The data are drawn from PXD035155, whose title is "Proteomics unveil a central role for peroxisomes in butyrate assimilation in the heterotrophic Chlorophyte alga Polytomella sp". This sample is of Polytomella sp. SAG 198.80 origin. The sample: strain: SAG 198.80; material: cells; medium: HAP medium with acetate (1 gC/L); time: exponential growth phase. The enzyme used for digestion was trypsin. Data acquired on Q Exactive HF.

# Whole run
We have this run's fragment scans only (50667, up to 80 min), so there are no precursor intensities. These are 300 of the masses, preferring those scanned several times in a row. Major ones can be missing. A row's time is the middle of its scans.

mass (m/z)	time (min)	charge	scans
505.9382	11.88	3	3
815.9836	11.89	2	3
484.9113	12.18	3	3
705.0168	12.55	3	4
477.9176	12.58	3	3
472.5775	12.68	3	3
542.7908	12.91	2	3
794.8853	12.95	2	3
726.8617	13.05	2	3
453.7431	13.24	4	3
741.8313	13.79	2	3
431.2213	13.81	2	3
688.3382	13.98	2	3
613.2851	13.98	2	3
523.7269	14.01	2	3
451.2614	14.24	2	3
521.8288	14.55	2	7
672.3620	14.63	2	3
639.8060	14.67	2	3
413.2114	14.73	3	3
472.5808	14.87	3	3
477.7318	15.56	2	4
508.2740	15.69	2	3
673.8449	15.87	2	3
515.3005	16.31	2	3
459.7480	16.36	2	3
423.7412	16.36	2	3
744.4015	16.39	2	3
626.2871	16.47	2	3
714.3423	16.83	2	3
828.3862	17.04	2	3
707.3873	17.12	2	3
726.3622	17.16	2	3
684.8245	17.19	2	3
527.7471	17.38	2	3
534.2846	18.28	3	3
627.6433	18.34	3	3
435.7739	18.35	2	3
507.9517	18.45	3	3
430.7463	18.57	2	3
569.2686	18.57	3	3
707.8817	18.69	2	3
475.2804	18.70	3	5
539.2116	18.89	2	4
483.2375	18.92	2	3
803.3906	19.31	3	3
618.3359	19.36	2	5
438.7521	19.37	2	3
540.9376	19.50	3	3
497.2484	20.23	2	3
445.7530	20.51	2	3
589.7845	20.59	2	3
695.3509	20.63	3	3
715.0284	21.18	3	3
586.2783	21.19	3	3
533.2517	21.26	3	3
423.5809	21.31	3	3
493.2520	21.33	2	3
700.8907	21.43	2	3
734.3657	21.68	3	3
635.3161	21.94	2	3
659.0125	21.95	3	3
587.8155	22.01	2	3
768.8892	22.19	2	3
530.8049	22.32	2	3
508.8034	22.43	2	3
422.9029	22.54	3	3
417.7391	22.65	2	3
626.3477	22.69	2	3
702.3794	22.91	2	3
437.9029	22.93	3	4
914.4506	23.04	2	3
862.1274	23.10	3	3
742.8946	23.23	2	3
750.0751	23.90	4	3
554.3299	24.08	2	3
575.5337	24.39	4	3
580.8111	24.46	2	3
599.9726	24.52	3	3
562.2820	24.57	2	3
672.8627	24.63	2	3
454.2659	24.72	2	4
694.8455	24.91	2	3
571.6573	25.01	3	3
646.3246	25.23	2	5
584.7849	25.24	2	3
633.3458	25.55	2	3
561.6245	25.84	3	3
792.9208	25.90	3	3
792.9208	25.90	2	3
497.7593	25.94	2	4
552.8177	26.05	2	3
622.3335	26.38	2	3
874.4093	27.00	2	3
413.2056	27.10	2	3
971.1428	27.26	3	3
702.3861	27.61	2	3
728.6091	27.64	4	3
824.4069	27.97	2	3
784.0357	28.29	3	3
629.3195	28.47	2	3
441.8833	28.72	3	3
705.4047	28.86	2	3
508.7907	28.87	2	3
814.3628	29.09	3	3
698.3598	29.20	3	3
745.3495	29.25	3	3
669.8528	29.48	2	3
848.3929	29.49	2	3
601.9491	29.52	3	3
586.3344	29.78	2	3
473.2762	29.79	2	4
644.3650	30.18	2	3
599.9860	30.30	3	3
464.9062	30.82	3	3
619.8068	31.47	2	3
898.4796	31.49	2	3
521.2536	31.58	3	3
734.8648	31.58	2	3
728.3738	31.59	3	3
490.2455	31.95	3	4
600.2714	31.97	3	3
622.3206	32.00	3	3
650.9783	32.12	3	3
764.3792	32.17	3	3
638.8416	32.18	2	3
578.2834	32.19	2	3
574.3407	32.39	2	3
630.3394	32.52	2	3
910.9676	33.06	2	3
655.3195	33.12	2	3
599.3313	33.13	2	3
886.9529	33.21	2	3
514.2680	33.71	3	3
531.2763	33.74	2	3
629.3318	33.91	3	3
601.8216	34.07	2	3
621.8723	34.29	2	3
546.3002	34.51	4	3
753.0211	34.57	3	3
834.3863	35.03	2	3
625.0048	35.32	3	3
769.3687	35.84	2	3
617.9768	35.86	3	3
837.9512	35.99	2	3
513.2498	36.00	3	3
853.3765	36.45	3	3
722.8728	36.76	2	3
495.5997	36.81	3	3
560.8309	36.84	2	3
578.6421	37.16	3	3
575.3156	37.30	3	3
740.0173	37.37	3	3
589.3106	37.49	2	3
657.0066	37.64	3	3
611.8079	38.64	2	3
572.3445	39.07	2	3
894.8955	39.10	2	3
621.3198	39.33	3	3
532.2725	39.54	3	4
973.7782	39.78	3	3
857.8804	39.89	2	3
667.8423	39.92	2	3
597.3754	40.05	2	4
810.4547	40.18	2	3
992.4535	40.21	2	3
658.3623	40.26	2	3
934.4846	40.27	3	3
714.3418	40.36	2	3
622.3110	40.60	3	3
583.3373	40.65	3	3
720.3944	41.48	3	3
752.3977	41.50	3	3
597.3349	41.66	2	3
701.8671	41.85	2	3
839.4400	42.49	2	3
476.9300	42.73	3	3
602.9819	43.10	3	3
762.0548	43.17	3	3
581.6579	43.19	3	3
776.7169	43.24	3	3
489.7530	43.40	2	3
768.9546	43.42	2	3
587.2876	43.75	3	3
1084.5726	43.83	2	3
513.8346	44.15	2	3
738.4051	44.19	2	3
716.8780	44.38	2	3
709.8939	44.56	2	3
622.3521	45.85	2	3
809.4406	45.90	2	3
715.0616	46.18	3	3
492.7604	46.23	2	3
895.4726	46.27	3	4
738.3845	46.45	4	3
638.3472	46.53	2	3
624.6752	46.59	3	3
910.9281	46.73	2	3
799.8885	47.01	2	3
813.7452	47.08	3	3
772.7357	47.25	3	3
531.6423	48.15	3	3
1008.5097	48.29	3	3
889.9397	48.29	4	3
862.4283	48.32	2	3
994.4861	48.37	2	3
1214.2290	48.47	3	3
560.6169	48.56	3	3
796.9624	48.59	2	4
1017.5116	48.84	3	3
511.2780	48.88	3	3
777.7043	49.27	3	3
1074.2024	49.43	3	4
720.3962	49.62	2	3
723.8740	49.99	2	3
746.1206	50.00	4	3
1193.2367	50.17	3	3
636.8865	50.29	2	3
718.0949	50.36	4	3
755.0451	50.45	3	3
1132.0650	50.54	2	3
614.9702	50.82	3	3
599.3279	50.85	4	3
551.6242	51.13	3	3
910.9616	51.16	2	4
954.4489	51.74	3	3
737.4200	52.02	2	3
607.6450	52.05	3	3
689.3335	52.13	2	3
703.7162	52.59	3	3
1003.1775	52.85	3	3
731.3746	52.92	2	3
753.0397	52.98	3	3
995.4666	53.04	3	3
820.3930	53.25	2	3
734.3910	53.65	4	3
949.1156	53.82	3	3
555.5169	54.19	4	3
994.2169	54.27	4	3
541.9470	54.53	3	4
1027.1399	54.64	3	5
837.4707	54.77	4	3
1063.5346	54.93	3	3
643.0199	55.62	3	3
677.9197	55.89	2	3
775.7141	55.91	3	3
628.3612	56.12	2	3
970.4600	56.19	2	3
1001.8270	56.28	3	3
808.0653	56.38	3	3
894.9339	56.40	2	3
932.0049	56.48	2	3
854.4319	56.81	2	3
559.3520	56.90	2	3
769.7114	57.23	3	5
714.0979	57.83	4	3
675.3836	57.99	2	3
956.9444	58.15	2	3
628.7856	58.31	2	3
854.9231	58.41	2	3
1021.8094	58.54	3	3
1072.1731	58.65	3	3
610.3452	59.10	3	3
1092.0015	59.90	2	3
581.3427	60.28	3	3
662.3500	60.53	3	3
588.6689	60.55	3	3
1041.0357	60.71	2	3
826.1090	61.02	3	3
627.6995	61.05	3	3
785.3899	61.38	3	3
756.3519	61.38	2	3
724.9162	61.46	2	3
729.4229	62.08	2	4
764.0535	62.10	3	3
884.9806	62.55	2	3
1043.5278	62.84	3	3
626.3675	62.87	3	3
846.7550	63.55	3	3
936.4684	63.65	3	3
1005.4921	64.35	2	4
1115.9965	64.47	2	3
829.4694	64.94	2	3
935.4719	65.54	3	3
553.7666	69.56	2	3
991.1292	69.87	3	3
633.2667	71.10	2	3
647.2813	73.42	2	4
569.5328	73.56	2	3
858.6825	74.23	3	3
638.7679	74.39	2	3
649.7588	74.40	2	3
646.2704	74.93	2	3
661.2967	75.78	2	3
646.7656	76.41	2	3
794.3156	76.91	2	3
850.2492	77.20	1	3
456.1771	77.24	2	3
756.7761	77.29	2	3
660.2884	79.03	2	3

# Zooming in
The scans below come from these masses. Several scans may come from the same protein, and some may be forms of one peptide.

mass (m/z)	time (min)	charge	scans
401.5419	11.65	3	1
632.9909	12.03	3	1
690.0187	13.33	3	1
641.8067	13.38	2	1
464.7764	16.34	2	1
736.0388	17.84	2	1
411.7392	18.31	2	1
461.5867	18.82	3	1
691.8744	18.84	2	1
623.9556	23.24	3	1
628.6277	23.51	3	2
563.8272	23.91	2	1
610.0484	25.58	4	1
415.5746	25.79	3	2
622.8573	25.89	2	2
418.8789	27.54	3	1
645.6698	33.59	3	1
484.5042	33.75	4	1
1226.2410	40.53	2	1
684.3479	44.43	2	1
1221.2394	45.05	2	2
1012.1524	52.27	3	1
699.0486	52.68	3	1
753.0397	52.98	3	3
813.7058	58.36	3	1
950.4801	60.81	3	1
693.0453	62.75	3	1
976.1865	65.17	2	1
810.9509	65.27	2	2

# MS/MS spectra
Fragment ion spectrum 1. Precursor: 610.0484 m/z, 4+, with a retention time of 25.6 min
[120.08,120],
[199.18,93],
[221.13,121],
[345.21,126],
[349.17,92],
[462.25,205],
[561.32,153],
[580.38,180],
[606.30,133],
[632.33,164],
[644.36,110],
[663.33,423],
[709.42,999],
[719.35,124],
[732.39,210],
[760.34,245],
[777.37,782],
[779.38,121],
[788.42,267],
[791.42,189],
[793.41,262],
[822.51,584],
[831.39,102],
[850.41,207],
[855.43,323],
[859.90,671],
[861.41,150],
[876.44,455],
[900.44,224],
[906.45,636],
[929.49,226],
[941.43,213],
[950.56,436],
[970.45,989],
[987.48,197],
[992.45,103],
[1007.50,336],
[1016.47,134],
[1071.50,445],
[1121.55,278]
Candidate peptides:
* IIIDTYGGW(+31.99)GAHGGGAFSGKDPTK, 35%
* something unlisted, 65%
Peak annotations: 120.08 (imm(F)); 199.18 (a2); 345.21 (y3); 732.39 (y7); 831.39 (y17++); 859.90 (y18++); 941.43 (y19++); 1007.50 (y10); 1121.55 (y12)

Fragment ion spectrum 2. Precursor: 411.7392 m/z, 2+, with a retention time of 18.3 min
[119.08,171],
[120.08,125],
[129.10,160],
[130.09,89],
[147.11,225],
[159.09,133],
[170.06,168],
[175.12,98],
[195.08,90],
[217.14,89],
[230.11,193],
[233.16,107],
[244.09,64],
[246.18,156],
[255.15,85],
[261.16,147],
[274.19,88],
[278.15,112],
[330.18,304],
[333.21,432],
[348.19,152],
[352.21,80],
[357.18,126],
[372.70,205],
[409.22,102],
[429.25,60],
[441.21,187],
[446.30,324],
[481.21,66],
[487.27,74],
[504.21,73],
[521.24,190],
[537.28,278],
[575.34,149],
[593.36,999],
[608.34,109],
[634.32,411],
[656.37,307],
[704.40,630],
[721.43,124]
Candidate peptides:
* TQFLSVK, 99%
Peak annotations: 120.08 (imm(F)); 129.10 (y1-H2O); 130.09 (y1-NH3); 147.11 (y1); 230.11 (b2); 233.16 (int FL-CO); 246.18 (y2); 261.16 (int FL); 330.18 (int FLS-H2O); 333.21 (y3); 348.19 (int FLS); 352.21 (y6-H2O++); 446.30 (y4); 593.36 (y5); 704.40 (y6-NH3); 721.43 (y6)

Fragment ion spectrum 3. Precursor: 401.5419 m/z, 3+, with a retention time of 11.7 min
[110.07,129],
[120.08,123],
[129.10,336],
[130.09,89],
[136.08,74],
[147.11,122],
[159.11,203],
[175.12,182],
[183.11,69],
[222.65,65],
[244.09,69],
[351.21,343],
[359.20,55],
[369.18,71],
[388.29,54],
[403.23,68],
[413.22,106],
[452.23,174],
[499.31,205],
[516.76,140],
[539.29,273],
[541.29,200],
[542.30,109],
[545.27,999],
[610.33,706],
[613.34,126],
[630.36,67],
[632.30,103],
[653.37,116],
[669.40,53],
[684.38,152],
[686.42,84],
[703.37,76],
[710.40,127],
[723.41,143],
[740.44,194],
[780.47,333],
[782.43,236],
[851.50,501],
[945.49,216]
Candidate peptides:
* LGESDAADRLR, 99%
Peak annotations: 175.12 (y1); 222.65 (y3++); 351.21 (y6++); 369.18 (b4-H2O); 452.23 (y8++); 516.76 (y9++); 542.30 (y4-NH3); 545.27 (y10++); 613.34 (y5-NH3); 684.38 (y6-NH3)

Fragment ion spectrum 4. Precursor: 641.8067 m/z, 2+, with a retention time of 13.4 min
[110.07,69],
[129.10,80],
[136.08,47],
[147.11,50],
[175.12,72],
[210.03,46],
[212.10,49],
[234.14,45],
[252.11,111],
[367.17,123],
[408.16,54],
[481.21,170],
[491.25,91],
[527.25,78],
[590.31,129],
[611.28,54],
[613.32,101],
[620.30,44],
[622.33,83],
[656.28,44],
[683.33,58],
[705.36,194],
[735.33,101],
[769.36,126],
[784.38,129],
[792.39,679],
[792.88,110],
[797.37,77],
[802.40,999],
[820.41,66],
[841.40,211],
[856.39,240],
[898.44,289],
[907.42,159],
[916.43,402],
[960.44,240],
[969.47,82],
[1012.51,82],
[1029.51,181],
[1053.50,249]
Candidate peptides:
* TQHNPDVTNEK, 99%
Peak annotations: 110.07 (imm(H)); 129.10 (y1-H2O); 147.11 (y1); 212.10 (b2-H2O); 252.11 (int HN); 367.17 (b3); 481.21 (b4); 491.25 (y4); 527.25 (y9++); 590.31 (y5); 656.28 (int PDVTNE); 784.38 (y7-H2O); 802.40 (y7); 898.44 (y8-H2O); 916.43 (y8); 1053.50 (y9)

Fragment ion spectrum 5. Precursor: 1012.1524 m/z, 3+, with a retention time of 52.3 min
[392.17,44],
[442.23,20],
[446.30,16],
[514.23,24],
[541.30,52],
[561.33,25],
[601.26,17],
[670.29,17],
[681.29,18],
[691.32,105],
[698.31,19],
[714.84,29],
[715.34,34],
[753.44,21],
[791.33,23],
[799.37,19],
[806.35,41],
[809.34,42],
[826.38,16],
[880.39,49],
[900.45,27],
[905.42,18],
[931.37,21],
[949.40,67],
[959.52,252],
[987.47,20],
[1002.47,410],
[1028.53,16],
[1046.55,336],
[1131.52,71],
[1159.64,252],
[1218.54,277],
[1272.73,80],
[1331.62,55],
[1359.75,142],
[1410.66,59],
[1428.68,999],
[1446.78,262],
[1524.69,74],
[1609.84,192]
Candidate peptides:
* VAEQLPFDSFSQASVPISEPVDLADC(+57.02)GR, 90%
Peak annotations: 392.17 (y3); 442.23 (int AEQL); 541.30 (b5); 601.26 (y11-NH3++); 691.32 (y6); 714.84 (y13++); 715.34 (y13++ isotope); 799.37 (y15-NH3++); 806.35 (y7); 900.45 (b8); 987.47 (b9); 1002.47 (y9); 1131.52 (y10); 1218.54 (y11); 1331.62 (y12); 1410.66 (y13-H2O); 1428.68 (y13)

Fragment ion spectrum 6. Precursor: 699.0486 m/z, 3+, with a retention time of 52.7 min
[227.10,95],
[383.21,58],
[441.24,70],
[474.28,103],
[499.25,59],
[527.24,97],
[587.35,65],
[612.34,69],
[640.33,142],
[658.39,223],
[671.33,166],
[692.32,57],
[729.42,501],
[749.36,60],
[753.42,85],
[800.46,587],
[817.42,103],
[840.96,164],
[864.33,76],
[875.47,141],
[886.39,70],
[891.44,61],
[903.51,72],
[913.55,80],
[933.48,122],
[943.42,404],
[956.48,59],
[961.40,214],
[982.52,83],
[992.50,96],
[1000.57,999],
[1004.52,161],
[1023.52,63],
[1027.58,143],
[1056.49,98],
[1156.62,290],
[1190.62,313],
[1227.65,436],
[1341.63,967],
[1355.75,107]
Candidate peptides:
* GTAALGFAQYLPSENVLITK isolated at M+2, 50%
* something unlisted, 50%
Peak annotations: 817.42 (b9); 903.51 (y8); 1000.57 (y9); 1190.62 (b12)

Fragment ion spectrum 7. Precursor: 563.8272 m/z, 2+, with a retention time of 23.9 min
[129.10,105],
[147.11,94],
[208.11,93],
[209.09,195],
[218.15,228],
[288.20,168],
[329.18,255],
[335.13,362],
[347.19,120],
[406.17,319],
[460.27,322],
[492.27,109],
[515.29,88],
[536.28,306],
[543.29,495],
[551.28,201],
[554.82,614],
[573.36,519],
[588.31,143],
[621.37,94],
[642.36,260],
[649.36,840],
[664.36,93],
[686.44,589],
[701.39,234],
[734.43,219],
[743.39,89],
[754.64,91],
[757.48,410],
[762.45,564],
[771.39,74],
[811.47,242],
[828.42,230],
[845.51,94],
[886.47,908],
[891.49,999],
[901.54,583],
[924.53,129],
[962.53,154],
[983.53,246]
Candidate peptides:
* QPGSALLLEAK, 99%
Peak annotations: 129.10 (y1-H2O); 147.11 (y1); 208.11 (b2-H2O); 209.09 (b2-NH3); 218.15 (y2); 329.18 (y3-H2O); 347.19 (y3); 460.27 (y4); 536.28 (b6-H2O); 554.82 (parent-H2O++); 573.36 (y5); 649.36 (b7-H2O); 686.44 (y6); 757.48 (y7); 762.45 (b8-H2O); 891.49 (b9-H2O); 901.54 (y9); 962.53 (b10-H2O)

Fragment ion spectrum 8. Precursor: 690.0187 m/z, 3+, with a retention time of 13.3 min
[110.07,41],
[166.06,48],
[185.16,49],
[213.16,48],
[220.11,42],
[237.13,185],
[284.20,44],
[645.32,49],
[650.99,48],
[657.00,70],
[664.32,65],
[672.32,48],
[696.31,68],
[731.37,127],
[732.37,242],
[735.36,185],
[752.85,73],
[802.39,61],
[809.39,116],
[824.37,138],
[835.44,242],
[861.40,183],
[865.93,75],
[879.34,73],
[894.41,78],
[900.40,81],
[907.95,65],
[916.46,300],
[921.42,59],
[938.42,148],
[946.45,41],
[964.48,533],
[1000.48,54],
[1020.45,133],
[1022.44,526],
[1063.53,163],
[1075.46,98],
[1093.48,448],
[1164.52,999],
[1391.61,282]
Candidate peptides:
* VHTILISTQHNPDVTNEK plus a sodium ion in place of a proton (+21.982 Da), site not determined, 40%
* something unlisted, 60%
Peak annotations: 110.07 (imm(H)); 237.13 (b2); 696.31 (y12++); 752.85 (y13++); 809.39 (y14++); 824.37 (y7); 865.93 (y15++); 907.95 (y16-NH3++); 916.46 (y16++); 938.42 (y8); 1075.46 (y9); 1391.61 (y12)

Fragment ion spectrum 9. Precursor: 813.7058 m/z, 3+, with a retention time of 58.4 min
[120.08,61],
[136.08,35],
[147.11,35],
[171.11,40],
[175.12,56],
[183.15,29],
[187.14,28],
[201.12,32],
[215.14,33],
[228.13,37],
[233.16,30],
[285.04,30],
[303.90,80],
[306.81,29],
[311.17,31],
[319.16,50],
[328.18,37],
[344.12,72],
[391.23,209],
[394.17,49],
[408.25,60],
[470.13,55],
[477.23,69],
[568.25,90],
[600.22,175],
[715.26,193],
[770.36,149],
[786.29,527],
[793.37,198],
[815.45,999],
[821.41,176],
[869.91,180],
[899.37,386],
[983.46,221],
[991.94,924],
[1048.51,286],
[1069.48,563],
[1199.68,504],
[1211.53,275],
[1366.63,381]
Candidate peptides: unidentified

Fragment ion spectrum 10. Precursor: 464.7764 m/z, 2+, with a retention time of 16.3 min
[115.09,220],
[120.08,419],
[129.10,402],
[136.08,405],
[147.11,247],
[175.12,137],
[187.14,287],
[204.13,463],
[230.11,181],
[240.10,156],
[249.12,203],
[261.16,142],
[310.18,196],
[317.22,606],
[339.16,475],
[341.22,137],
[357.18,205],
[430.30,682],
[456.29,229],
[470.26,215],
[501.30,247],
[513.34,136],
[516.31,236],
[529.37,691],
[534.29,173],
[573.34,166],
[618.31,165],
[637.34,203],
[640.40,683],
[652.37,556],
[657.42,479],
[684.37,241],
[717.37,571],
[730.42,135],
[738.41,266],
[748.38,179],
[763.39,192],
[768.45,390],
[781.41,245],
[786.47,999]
Candidate peptides:
* AAEQVLLGK, 99%
Peak annotations: 115.09 (a2); 129.10 (y1-H2O); 147.11 (y1); 204.13 (y2); 317.22 (y3); 339.16 (int EQV-H2O); 341.22 (int QVL); 357.18 (int EQV); 430.30 (y4); 470.26 (int EQVL); 529.37 (y5); 640.40 (y6-NH3); 657.42 (y6); 768.45 (y7-H2O); 786.47 (y7)

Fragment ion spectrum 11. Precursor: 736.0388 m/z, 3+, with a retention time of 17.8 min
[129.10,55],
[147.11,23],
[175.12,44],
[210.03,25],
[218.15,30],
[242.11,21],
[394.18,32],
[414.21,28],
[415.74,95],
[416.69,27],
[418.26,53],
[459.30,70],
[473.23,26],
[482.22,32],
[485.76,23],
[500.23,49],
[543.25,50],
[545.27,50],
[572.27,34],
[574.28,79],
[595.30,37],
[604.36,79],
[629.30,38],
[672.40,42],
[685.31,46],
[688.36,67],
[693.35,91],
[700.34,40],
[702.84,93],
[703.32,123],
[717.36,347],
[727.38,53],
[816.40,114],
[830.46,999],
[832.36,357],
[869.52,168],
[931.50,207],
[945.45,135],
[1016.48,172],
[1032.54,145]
Candidate peptides:
* TNTKEEEIASATTPESVSIAK, 99%
Peak annotations: 129.10 (y1-H2O); 147.11 (y1); 218.15 (y2); 415.74 (y8++); 416.69 (b7++); 418.26 (y4); 473.23 (b8++); 500.23 (b9-NH3++); 543.25 (b10-H2O++); 574.28 (b5); 604.36 (y6); 629.30 (b12-H2O++); 685.31 (b6-H2O); 703.32 (b6); 830.46 (y8); 832.36 (b7); 931.50 (y9); 945.45 (b8); 1016.48 (b9); 1032.54 (y10)

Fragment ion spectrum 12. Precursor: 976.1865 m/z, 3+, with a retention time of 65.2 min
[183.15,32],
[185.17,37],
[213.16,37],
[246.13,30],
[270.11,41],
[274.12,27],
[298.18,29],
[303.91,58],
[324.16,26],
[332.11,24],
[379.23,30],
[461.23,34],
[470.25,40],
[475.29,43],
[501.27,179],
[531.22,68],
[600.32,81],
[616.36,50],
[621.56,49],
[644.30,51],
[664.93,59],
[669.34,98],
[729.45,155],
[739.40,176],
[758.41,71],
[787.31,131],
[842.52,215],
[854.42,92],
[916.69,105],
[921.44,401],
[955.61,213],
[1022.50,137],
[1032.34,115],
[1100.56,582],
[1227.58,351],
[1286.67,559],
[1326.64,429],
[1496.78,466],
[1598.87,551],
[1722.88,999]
Candidate peptides:
* C(+57.02)IVQVSYAIAVPEPLSVFVDTYGTGIK, 90%
Peak annotations: 185.17 (int IV-CO); 213.16 (int IV); 246.13 (a2); 274.12 (b2); 298.18 (int PLS); 324.16 (int PEP); 475.29 (y5); 600.32 (b5); 669.34 (b6-H2O); 739.40 (y7); 854.42 (y8); 921.44 (b8); 1100.56 (y10); 1286.67 (y12); 1496.78 (y14); 1722.88 (y16)

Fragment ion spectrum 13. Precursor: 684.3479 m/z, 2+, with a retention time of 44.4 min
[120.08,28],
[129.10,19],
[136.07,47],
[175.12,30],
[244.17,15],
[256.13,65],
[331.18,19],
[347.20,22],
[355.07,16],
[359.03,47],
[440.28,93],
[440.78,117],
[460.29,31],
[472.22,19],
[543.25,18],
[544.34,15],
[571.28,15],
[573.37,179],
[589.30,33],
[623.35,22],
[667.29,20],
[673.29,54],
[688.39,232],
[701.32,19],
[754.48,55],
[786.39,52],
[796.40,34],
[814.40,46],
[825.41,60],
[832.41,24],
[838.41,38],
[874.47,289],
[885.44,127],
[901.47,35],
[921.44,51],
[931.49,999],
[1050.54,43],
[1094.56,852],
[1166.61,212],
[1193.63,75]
Candidate peptides:
* SSVYGWDILATR, 99%
Peak annotations: 136.07 (imm(Y)); 175.12 (y1); 256.13 (b3-H2O); 347.20 (y3); 460.29 (y4); 573.37 (y5); 688.39 (y6); 874.47 (y7); 931.49 (y8); 1094.56 (y9); 1193.63 (y10)

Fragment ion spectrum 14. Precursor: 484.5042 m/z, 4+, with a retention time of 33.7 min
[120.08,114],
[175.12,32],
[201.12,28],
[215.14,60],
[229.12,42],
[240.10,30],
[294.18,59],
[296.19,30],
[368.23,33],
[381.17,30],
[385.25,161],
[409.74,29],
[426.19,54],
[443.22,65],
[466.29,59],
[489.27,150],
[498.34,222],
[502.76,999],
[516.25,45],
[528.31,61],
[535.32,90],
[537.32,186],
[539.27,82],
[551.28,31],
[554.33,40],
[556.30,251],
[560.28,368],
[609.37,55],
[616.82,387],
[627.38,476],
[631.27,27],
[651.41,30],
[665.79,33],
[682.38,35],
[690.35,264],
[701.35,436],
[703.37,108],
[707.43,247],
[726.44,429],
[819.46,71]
Candidate peptides:
* KGEQLFLDFRPDSNLR, 99%
Peak annotations: 120.08 (imm(F)); 175.12 (y1); 201.12 (int LD-CO); 229.12 (int LD); 426.19 (b4-NH3); 443.22 (b4); 489.27 (y4); 502.76 (y8++); 516.25 (int DFRP); 528.31 (a5); 539.27 (b5-NH3); 556.30 (b5); 560.28 (y9++); 616.82 (y10++); 690.35 (y11++); 701.35 (y6); 703.37 (b6)

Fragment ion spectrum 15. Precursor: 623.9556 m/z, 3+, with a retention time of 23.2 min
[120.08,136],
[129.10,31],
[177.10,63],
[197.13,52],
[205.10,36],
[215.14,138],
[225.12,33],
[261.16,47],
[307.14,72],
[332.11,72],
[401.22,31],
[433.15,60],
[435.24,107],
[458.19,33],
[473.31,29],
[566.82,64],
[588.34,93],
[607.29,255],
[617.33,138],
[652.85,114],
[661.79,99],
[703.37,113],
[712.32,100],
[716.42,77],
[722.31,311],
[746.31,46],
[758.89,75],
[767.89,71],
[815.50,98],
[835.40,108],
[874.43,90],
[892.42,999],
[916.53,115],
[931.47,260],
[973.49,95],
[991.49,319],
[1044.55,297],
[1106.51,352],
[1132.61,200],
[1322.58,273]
Candidate peptides:
* EIGFTSEDVGLDGDKC(+57.02)K, 99%
Peak annotations: 120.08 (imm(F)); 129.10 (y1-H2O); 177.10 (int GF-CO); 205.10 (int GF); 215.14 (a2); 225.12 (b2-H2O); 307.14 (y2); 332.11 (int SED); 433.15 (int TSED); 435.24 (y3); 607.29 (y5); 661.79 (y12++); 712.32 (y13++); 722.31 (y6); 835.40 (y7); 892.42 (y8); 991.49 (y9); 1106.51 (y10); 1322.58 (y12)

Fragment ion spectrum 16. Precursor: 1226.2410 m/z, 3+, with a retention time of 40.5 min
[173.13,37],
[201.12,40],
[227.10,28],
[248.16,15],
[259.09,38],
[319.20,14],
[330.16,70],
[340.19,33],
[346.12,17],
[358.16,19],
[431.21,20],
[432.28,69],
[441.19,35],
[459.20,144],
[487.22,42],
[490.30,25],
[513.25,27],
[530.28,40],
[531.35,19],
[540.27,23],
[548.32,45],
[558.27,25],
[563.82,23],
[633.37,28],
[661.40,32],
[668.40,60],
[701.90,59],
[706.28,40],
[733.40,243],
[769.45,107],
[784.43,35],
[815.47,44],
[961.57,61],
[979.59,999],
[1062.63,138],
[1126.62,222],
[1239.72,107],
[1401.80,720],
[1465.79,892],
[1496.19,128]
Candidate peptides:
* SLEEVGAGDQGHM(+15.99)FGYATDETPELM(+15.99)PLTHVLATK, 90%
Peak annotations: 173.13 (a2); 201.12 (b2); 227.10 (int PE); 248.16 (y2); 259.09 (int EE); 319.20 (y3); 330.16 (b3); 340.19 (int PEL); 346.12 (int TDE); 358.16 (int EEV); 431.21 (a4); 432.28 (y4); 441.19 (b4-H2O); 459.20 (b4); 487.22 (int PELM(+15.99)); 490.30 (y9++); 531.35 (y5); 540.27 (b5-H2O); 548.32 (int PLTHV); 558.27 (b5); 563.82 (y10++); 661.40 (int PLTHVL); 668.40 (y6); 733.40 (y13++); 769.45 (y7); 961.57 (y9-H2O); 979.59 (y9); 1062.63 (y10-CH4SO); 1126.62 (y10); 1239.72 (y11); 1401.80 (y13-CH4SO); 1465.79 (y13); 1496.19 (y27++)

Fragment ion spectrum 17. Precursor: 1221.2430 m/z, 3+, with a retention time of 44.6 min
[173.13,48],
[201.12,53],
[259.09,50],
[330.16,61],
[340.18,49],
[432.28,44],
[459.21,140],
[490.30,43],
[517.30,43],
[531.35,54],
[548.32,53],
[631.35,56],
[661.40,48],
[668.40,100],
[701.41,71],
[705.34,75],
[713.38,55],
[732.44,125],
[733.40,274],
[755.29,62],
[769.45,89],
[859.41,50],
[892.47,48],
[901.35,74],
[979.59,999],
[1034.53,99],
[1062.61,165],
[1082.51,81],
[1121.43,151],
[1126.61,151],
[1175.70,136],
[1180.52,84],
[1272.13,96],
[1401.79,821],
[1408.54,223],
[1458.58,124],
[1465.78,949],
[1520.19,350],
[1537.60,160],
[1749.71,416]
Candidate peptides:
* SLEEVGAGDQGHMFGYATDETPELM(+15.99)PLTHVLATK isolated at M+1, 90%
Peak annotations: 173.13 (a2); 201.12 (b2); 259.09 (int EE); 330.16 (b3); 340.18 (int PEL); 432.28 (y4); 459.21 (b4); 490.30 (y9++); 531.35 (y5); 548.32 (int PLTHV); 661.40 (int PLTHVL); 668.40 (y6); 701.41 (y13-CH4SO++); 733.40 (y13++); 769.45 (y7); 979.59 (y9); 1126.61 (y10); 1175.70 (y11-CH4SO); 1180.52 (b12); 1401.79 (y13-CH4SO); 1465.78 (y13)

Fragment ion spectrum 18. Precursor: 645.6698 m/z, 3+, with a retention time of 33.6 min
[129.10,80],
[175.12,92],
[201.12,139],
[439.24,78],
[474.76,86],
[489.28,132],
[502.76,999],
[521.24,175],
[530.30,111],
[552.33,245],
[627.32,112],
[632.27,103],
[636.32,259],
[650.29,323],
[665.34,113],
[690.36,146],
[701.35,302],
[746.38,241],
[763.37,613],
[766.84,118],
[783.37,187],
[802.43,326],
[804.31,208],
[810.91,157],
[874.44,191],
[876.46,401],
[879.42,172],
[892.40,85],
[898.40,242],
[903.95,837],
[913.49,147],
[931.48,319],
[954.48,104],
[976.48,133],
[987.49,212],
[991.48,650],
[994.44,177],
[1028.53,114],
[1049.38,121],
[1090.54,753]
Same neutral mass as scan 14, at another charge and at about the same time. The peaks in common include scan 14's y1, y4, y6 and y8++.
Candidate peptides:
* KGEQLFLDFRPDSNLR, 90%
Peak annotations: 175.12 (y1); 489.28 (y4); 502.76 (y8++); 701.35 (y6); 903.95 (y15++); 931.48 (b8); 987.49 (y8-NH3)

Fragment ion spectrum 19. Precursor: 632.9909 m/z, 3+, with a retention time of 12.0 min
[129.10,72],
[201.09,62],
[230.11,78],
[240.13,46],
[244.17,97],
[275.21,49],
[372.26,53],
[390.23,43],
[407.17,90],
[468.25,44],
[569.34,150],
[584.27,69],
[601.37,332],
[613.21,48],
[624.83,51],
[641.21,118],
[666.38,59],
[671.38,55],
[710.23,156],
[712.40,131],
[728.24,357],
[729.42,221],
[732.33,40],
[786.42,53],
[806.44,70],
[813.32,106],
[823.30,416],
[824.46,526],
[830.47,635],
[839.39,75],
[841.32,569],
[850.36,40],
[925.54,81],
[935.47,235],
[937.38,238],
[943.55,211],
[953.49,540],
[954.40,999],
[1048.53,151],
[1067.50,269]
Candidate peptides:
* DNC(+57.02)NHSILLTQTQKPK, 99%
Peak annotations: 129.10 (y1-H2O); 230.11 (int TQ); 244.17 (y2); 372.26 (y3); 601.37 (y5); 613.21 (a5); 641.21 (b5); 710.23 (b6-H2O); 712.40 (y6-NH3); 728.24 (b6); 729.42 (y6); 830.47 (y7); 841.32 (b7); 925.54 (y8-H2O); 937.38 (b8-NH3); 943.55 (y8); 954.40 (b8); 1067.50 (b9)

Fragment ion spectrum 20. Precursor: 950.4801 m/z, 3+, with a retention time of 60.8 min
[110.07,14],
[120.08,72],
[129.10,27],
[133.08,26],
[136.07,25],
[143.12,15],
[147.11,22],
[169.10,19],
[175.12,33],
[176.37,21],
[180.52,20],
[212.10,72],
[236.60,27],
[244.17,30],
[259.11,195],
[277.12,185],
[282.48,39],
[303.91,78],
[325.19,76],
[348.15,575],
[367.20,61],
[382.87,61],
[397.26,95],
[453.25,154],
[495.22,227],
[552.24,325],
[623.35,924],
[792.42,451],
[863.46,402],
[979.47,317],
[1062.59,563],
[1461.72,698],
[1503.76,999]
Candidate peptides:
* (+42.01)-SFAFGIPNIQDNPTGWGPVSVPEHLK, 90%
Peak annotations: 110.07 (imm(H)); 120.08 (imm(F)); 129.10 (y1-H2O); 147.11 (y1); 212.10 (int PN); 259.11 (b2-H2O); 277.12 (b2); 325.19 (int IPN); 348.15 (b3); 397.26 (y3); 453.25 (int PNIQ); 495.22 (b4); 552.24 (b5); 623.35 (y5); 792.42 (y7-NH3); 1062.59 (y10)

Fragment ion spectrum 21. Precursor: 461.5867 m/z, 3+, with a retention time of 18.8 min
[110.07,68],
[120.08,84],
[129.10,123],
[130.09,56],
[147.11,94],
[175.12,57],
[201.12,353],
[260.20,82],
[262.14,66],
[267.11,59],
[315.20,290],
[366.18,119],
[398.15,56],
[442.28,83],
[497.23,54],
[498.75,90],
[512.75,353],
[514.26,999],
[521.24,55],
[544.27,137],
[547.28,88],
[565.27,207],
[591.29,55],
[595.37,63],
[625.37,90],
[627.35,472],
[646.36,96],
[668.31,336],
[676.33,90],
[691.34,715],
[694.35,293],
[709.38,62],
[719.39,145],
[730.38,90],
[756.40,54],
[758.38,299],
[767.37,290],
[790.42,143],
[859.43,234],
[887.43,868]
Candidate peptides:
* IREDLMEHVIK, 99%
Peak annotations: 110.07 (imm(H)); 129.10 (y1-H2O); 130.09 (y1-NH3); 147.11 (y1); 260.20 (y2); 267.11 (int EH); 366.18 (int EHV); 398.15 (int MEH); 512.75 (b8++); 514.26 (b4); 625.37 (y5); 627.35 (b5); 756.40 (y6); 758.38 (b6); 859.43 (a7); 887.43 (b7)

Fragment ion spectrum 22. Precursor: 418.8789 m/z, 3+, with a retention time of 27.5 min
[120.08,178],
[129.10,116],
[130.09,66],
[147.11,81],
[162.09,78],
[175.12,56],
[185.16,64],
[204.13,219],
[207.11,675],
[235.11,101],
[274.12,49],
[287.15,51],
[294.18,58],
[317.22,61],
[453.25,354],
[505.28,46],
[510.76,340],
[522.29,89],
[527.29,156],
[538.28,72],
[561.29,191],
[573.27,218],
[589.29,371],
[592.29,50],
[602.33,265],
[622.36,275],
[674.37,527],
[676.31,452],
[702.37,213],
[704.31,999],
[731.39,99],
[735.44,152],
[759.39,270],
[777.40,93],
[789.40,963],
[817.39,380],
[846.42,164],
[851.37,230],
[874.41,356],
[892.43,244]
Candidate peptides:
* SFDFRPGMIGK, 99%
Peak annotations: 120.08 (imm(F)); 129.10 (y1-H2O); 130.09 (y1-NH3); 147.11 (y1); 204.13 (y2); 207.11 (a2); 235.11 (b2); 317.22 (y3); 453.25 (y8++); 505.28 (y5); 510.76 (y9++); 602.33 (y6)

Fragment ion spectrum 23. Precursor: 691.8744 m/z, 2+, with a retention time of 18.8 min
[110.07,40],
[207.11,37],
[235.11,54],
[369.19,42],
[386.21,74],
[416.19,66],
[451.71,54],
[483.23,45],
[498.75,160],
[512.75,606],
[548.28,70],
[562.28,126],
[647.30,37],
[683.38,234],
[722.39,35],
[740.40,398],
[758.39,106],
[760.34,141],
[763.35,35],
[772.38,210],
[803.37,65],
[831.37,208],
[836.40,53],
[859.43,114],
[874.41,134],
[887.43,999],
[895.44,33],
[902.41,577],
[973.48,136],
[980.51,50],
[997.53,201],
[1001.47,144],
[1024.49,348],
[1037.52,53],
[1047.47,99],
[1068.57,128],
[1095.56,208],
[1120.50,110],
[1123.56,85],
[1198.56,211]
Same neutral mass as scan 21, in a different charge state and at about the same time. The peaks in common include scan 21's b6, b7 and b8++.
Candidate peptides:
* IREDLMEHVIK, 80%
* something unlisted, 20%
Peak annotations: 110.07 (imm(H)); 512.75 (b8++); 548.28 (y9-H2O++); 562.28 (b9++); 758.39 (b6); 859.43 (a7); 887.43 (b7); 1024.49 (b8); 1095.56 (y9-H2O); 1123.56 (b9)
Apparently also in the isolation window: RPNDYNAAVAGSLGPTVPNR (3+), giving 386.21 (y3); 483.23 (b4); 683.38 (y6); 740.40 (y7); 760.34 (b6); 831.37 (b7); 902.41 (b8)

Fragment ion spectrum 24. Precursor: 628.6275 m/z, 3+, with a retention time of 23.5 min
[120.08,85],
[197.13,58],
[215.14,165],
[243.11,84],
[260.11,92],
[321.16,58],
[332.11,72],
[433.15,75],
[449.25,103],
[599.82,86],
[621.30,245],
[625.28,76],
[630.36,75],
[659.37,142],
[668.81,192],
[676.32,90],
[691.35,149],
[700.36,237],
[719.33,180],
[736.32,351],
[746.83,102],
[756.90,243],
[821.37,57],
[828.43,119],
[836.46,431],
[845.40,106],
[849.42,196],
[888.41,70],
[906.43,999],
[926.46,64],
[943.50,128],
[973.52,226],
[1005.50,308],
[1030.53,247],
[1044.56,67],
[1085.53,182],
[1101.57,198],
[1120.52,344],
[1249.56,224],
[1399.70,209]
Relative to scan 15, the neutral mass is about 14.02 Da heavier. Shifted by that mass: scan 15's y2 to 321.16, y3 to 449.25, y5 to 621.30, y6 to 736.32, y7 to 849.42.
Candidate peptides:
* EIGFTSEDVGLDGDKC(+71.04)K, 75%
* something unlisted, 25%
Peak annotations: 120.08 (imm(F)); 215.14 (a2); 321.16 (y2); 332.11 (int SED); 433.15 (int TSED); 449.25 (y3); 621.30 (y5); 625.28 (y11++); 668.81 (y12++); 719.33 (y13++); 736.32 (y6); 821.37 (y15++); 849.42 (y7); 888.41 (y8-H2O); 906.43 (y8); 1005.50 (y9); 1120.52 (y10); 1249.56 (y11)

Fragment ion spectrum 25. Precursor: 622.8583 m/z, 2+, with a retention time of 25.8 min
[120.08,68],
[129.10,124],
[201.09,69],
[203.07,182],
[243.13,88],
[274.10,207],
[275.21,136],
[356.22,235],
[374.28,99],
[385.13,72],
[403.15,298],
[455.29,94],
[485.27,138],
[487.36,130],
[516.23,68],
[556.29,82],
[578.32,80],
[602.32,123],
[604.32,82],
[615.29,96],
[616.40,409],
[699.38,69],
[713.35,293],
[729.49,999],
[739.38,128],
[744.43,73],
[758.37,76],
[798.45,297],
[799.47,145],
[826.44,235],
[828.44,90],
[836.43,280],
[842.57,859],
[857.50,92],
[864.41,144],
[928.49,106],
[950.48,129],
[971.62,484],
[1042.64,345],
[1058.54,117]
Candidate peptides:
* SDAEILEIVKK, 99%
Peak annotations: 129.10 (y1-H2O); 201.09 (int AE); 203.07 (b2); 243.13 (int EI); 274.10 (b3); 275.21 (y2); 356.22 (int EIL); 374.28 (y3); 385.13 (b4-H2O); 403.15 (b4); 455.29 (int LEIV); 487.36 (y4); 516.23 (b5); 616.40 (y5); 729.49 (y6); 842.57 (y7); 971.62 (y8)

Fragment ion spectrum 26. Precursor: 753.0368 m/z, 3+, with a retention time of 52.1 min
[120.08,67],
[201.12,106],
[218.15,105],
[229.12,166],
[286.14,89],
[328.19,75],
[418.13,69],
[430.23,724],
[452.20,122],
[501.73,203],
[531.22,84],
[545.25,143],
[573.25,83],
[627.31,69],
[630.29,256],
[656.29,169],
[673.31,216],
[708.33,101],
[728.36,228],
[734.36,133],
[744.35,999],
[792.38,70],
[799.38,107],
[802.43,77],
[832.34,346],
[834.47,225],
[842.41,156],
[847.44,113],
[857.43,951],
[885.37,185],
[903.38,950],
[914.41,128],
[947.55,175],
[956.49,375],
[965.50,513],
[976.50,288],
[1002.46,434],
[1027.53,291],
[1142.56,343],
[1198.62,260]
Candidate peptides:
* LC(+71.04)DQVSDAVLDAVLAQDPDAK, 70%
* something unlisted, 30%
Peak annotations: 201.12 (y2-NH3); 218.15 (y2); 229.12 (int LD); 286.14 (int DAV); 328.19 (int VLD); 418.13 (int C(+71.04)DQ); 430.23 (y4); 531.22 (b4); 545.25 (y5); 630.29 (b5); 656.29 (y6-NH3); 673.31 (y6); 744.35 (y7); 832.34 (b7); 857.43 (y8); 885.37 (b8-H2O); 903.38 (b8); 956.49 (y9); 976.50 (y19-H2O++); 1002.46 (b9); 1027.53 (y10); 1142.56 (y11)

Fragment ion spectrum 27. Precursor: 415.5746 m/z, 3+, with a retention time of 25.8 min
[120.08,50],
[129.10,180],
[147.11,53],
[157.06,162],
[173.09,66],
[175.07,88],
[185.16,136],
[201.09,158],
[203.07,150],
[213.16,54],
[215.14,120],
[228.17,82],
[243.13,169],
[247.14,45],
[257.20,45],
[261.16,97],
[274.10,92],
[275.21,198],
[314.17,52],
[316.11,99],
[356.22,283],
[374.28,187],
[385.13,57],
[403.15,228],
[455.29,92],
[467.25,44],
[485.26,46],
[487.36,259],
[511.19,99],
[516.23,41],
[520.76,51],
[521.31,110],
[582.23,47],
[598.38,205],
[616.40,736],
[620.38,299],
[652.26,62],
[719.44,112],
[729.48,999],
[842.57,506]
Same neutral mass as scan 25, in a different charge state and at about the same time. The peaks in common include scan 25's b3, b4, b5, y2, y4, y5, y6 and y7.
Candidate peptides:
* SDAEILEIVKK, 99%
Peak annotations: 129.10 (y1-H2O); 147.11 (y1); 173.09 (int AE-CO); 175.07 (a2); 185.16 (int IV-CO); 201.09 (int AE); 203.07 (b2); 213.16 (int IV); 215.14 (int EI-CO); 228.17 (int VK); 243.13 (int EI); 257.20 (y2-H2O); 274.10 (b3); 275.21 (y2); 314.17 (int AEI); 316.11 (int DAE); 356.22 (int EIL); 385.13 (b4-H2O); 403.15 (b4); 455.29 (int LEIV); 485.26 (int EILE); 487.36 (y4); 516.23 (b5); 598.38 (y5-H2O); 616.40 (y5); 729.48 (y6); 842.57 (y7)

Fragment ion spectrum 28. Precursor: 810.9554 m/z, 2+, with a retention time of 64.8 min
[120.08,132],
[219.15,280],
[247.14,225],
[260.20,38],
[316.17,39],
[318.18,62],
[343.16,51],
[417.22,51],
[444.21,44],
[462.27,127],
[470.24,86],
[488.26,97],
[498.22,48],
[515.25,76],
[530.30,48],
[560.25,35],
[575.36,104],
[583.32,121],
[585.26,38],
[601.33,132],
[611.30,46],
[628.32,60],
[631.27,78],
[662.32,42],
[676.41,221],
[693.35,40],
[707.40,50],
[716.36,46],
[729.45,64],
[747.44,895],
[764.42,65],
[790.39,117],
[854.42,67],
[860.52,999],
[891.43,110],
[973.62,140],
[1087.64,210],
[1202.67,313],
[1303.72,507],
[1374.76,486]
Candidate peptides:
* VFATDNLIATLMAIK, 99%
Peak annotations: 120.08 (imm(F)); 219.15 (a2); 247.14 (b2); 260.20 (y2); 316.17 (int LMA); 318.18 (b3); 343.16 (int DNL); 417.22 (int ATLM); 462.27 (y4); 575.36 (y5); 631.27 (b6-NH3); 676.41 (y6); 747.44 (y7); 860.52 (y8); 1303.72 (y12); 1374.76 (y13)

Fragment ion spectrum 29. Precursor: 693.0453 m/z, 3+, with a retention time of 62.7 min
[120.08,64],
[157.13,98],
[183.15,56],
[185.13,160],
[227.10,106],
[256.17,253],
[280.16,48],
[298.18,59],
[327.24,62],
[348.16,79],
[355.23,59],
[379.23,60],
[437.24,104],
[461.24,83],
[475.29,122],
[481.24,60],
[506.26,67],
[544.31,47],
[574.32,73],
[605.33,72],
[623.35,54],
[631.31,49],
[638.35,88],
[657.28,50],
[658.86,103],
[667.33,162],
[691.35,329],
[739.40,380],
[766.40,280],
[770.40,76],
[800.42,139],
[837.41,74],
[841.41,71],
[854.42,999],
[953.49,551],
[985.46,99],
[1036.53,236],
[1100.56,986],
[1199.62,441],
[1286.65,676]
Against scan 12, this peptide measures about 849.42 Da lighter. The peaks in common include scan 12's y5, y7, y8, y10 and y12.
Candidate peptides:
* AIAVPEPLSVFVDTYGTGIK, 99%
Peak annotations: 120.08 (imm(F)); 157.13 (a2); 185.13 (b2); 227.10 (int PE); 256.17 (b3); 280.16 (int PLS-H2O); 298.18 (int PLS); 327.24 (a4); 355.23 (b4); 437.24 (int PEPL); 475.29 (y5); 544.31 (int PLSVF); 638.35 (y6); 739.40 (y7); 854.42 (y8); 953.49 (y9); 1100.56 (y10); 1199.62 (y11); 1286.65 (y12)

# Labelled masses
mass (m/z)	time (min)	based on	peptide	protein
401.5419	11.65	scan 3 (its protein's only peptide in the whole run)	LGESDAADRLR	Uncharacterized protein (A0A7S0YB93) (rests on one peptide)
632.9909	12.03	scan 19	DNC(+57.02)NHSILLTQTQKPK	Eukaryotic translation initiation factor 3 subunit 7 (A0A7S0YMD9)
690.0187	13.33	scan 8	VHTILISTQHNPDVTNEK with a sodium ion in place of a proton (+21.982 Da); the site is not settled (only a guess)	S-adenosylmethionine synthase (A0A7S0YBR9), if the peptide is right
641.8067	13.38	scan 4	TQHNPDVTNEK	S-adenosylmethionine synthase (A0A7S0YBR9)
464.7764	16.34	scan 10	AAEQVLLGK	Peptidase M41 domain-containing protein (A0A7S0V718)
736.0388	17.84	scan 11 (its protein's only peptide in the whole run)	TNTKEEEIASATTPESVSIAK	Anticodon-binding domain-containing protein (A0A7S0YH43) (rests on one peptide)
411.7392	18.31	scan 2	TQFLSVK	Eukaryotic translation initiation factor 3 subunit 7 (A0A7S0YMD9)
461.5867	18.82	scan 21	IREDLMEHVIK	S-adenosylmethionine synthase (A0A7S0YBR9)
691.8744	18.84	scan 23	IREDLMEHVIK (uncertain)	S-adenosylmethionine synthase (A0A7S0YBR9), if the peptide is right
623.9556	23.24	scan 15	EIGFTSEDVGLDGDKC(+57.02)K	S-adenosylmethionine synthase (A0A7S0YBR9)
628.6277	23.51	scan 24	EIGFTSEDVGLDGDKC(+71.04)K (uncertain)	S-adenosylmethionine synthase (A0A7S0YBR9), if the peptide is right
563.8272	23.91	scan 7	QPGSALLLEAK	Eukaryotic translation initiation factor 3 subunit 7 (A0A7S0YMD9)
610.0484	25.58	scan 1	IIIDTYGGW(+31.99)GAHGGGAFSGKDPTK (only a guess)	S-adenosylmethionine synthase (A0A7S0YBR9), if the peptide is right
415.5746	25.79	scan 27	SDAEILEIVKK	S-adenosylmethionine synthase (A0A7S0YBR9)
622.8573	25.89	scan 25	SDAEILEIVKK	S-adenosylmethionine synthase (A0A7S0YBR9)
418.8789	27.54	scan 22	SFDFRPGMIGK	S-adenosylmethionine synthase (A0A7S0YBR9)
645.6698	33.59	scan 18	KGEQLFLDFRPDSNLR	Eukaryotic translation initiation factor 3 subunit 7 (A0A7S0YMD9)
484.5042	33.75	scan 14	KGEQLFLDFRPDSNLR	Eukaryotic translation initiation factor 3 subunit 7 (A0A7S0YMD9)
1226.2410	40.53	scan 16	SLEEVGAGDQGHM(+15.99)FGYATDETPELM(+15.99)PLTHVLATK	S-adenosylmethionine synthase (A0A7S0YBR9)
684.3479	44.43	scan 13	SSVYGWDILATR	Eukaryotic translation initiation factor 3 subunit 7 (A0A7S0YMD9)
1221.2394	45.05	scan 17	SLEEVGAGDQGHMFGYATDETPELM(+15.99)PLTHVLATK isolated at M+1	S-adenosylmethionine synthase (A0A7S0YBR9)
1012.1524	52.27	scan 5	VAEQLPFDSFSQASVPISEPVDLADC(+57.02)GR	Eukaryotic translation initiation factor 3 subunit 7 (A0A7S0YMD9)
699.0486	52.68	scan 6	GTAALGFAQYLPSENVLITK isolated at M+2 (uncertain)	Peptidase M41 domain-containing protein (A0A7S0V718), if the peptide is right
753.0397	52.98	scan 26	LC(+71.04)DQVSDAVLDAVLAQDPDAK (uncertain)	S-adenosylmethionine synthase (A0A7S0YBR9), if the peptide is right
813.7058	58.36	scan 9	unlabelled	-
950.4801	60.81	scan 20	(+42.01)-SFAFGIPNIQDNPTGWGPVSVPEHLK	Eukaryotic translation initiation factor 3 subunit 7 (A0A7S0YMD9)
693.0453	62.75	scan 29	AIAVPEPLSVFVDTYGTGIK	S-adenosylmethionine synthase (A0A7S0YBR9)
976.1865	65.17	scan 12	C(+57.02)IVQVSYAIAVPEPLSVFVDTYGTGIK	S-adenosylmethionine synthase (A0A7S0YBR9)
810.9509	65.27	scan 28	VFATDNLIATLMAIK	Eukaryotic translation initiation factor 3 subunit 7 (A0A7S0YMD9)

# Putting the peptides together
- Scans 2, 5, 7, 13, 14, 18, 19, 20 and 28: 8 peptides of Eukaryotic translation initiation factor 3 subunit 7 (PPAR00522_LOCUS16816, A0A7S0YMD9, Polytomella parva). These scans cover residues 2-27, 154-181, 229-271, 370-376, 394-404 and 437-452 of its 526 residues.
- Scans 4, 12, 15, 16, 17, 21, 22, 25, 27 and 29: 8 peptides of S-adenosylmethionine synthase (PPAR00522_LOCUS7771, A0A7S0YBR9, Polytomella parva). These scans cover residues 78-94, 117-150, 198-219 and 305-353 of its 389 residues. Scans 1, 8, 23, 24 and 26 may belong here too.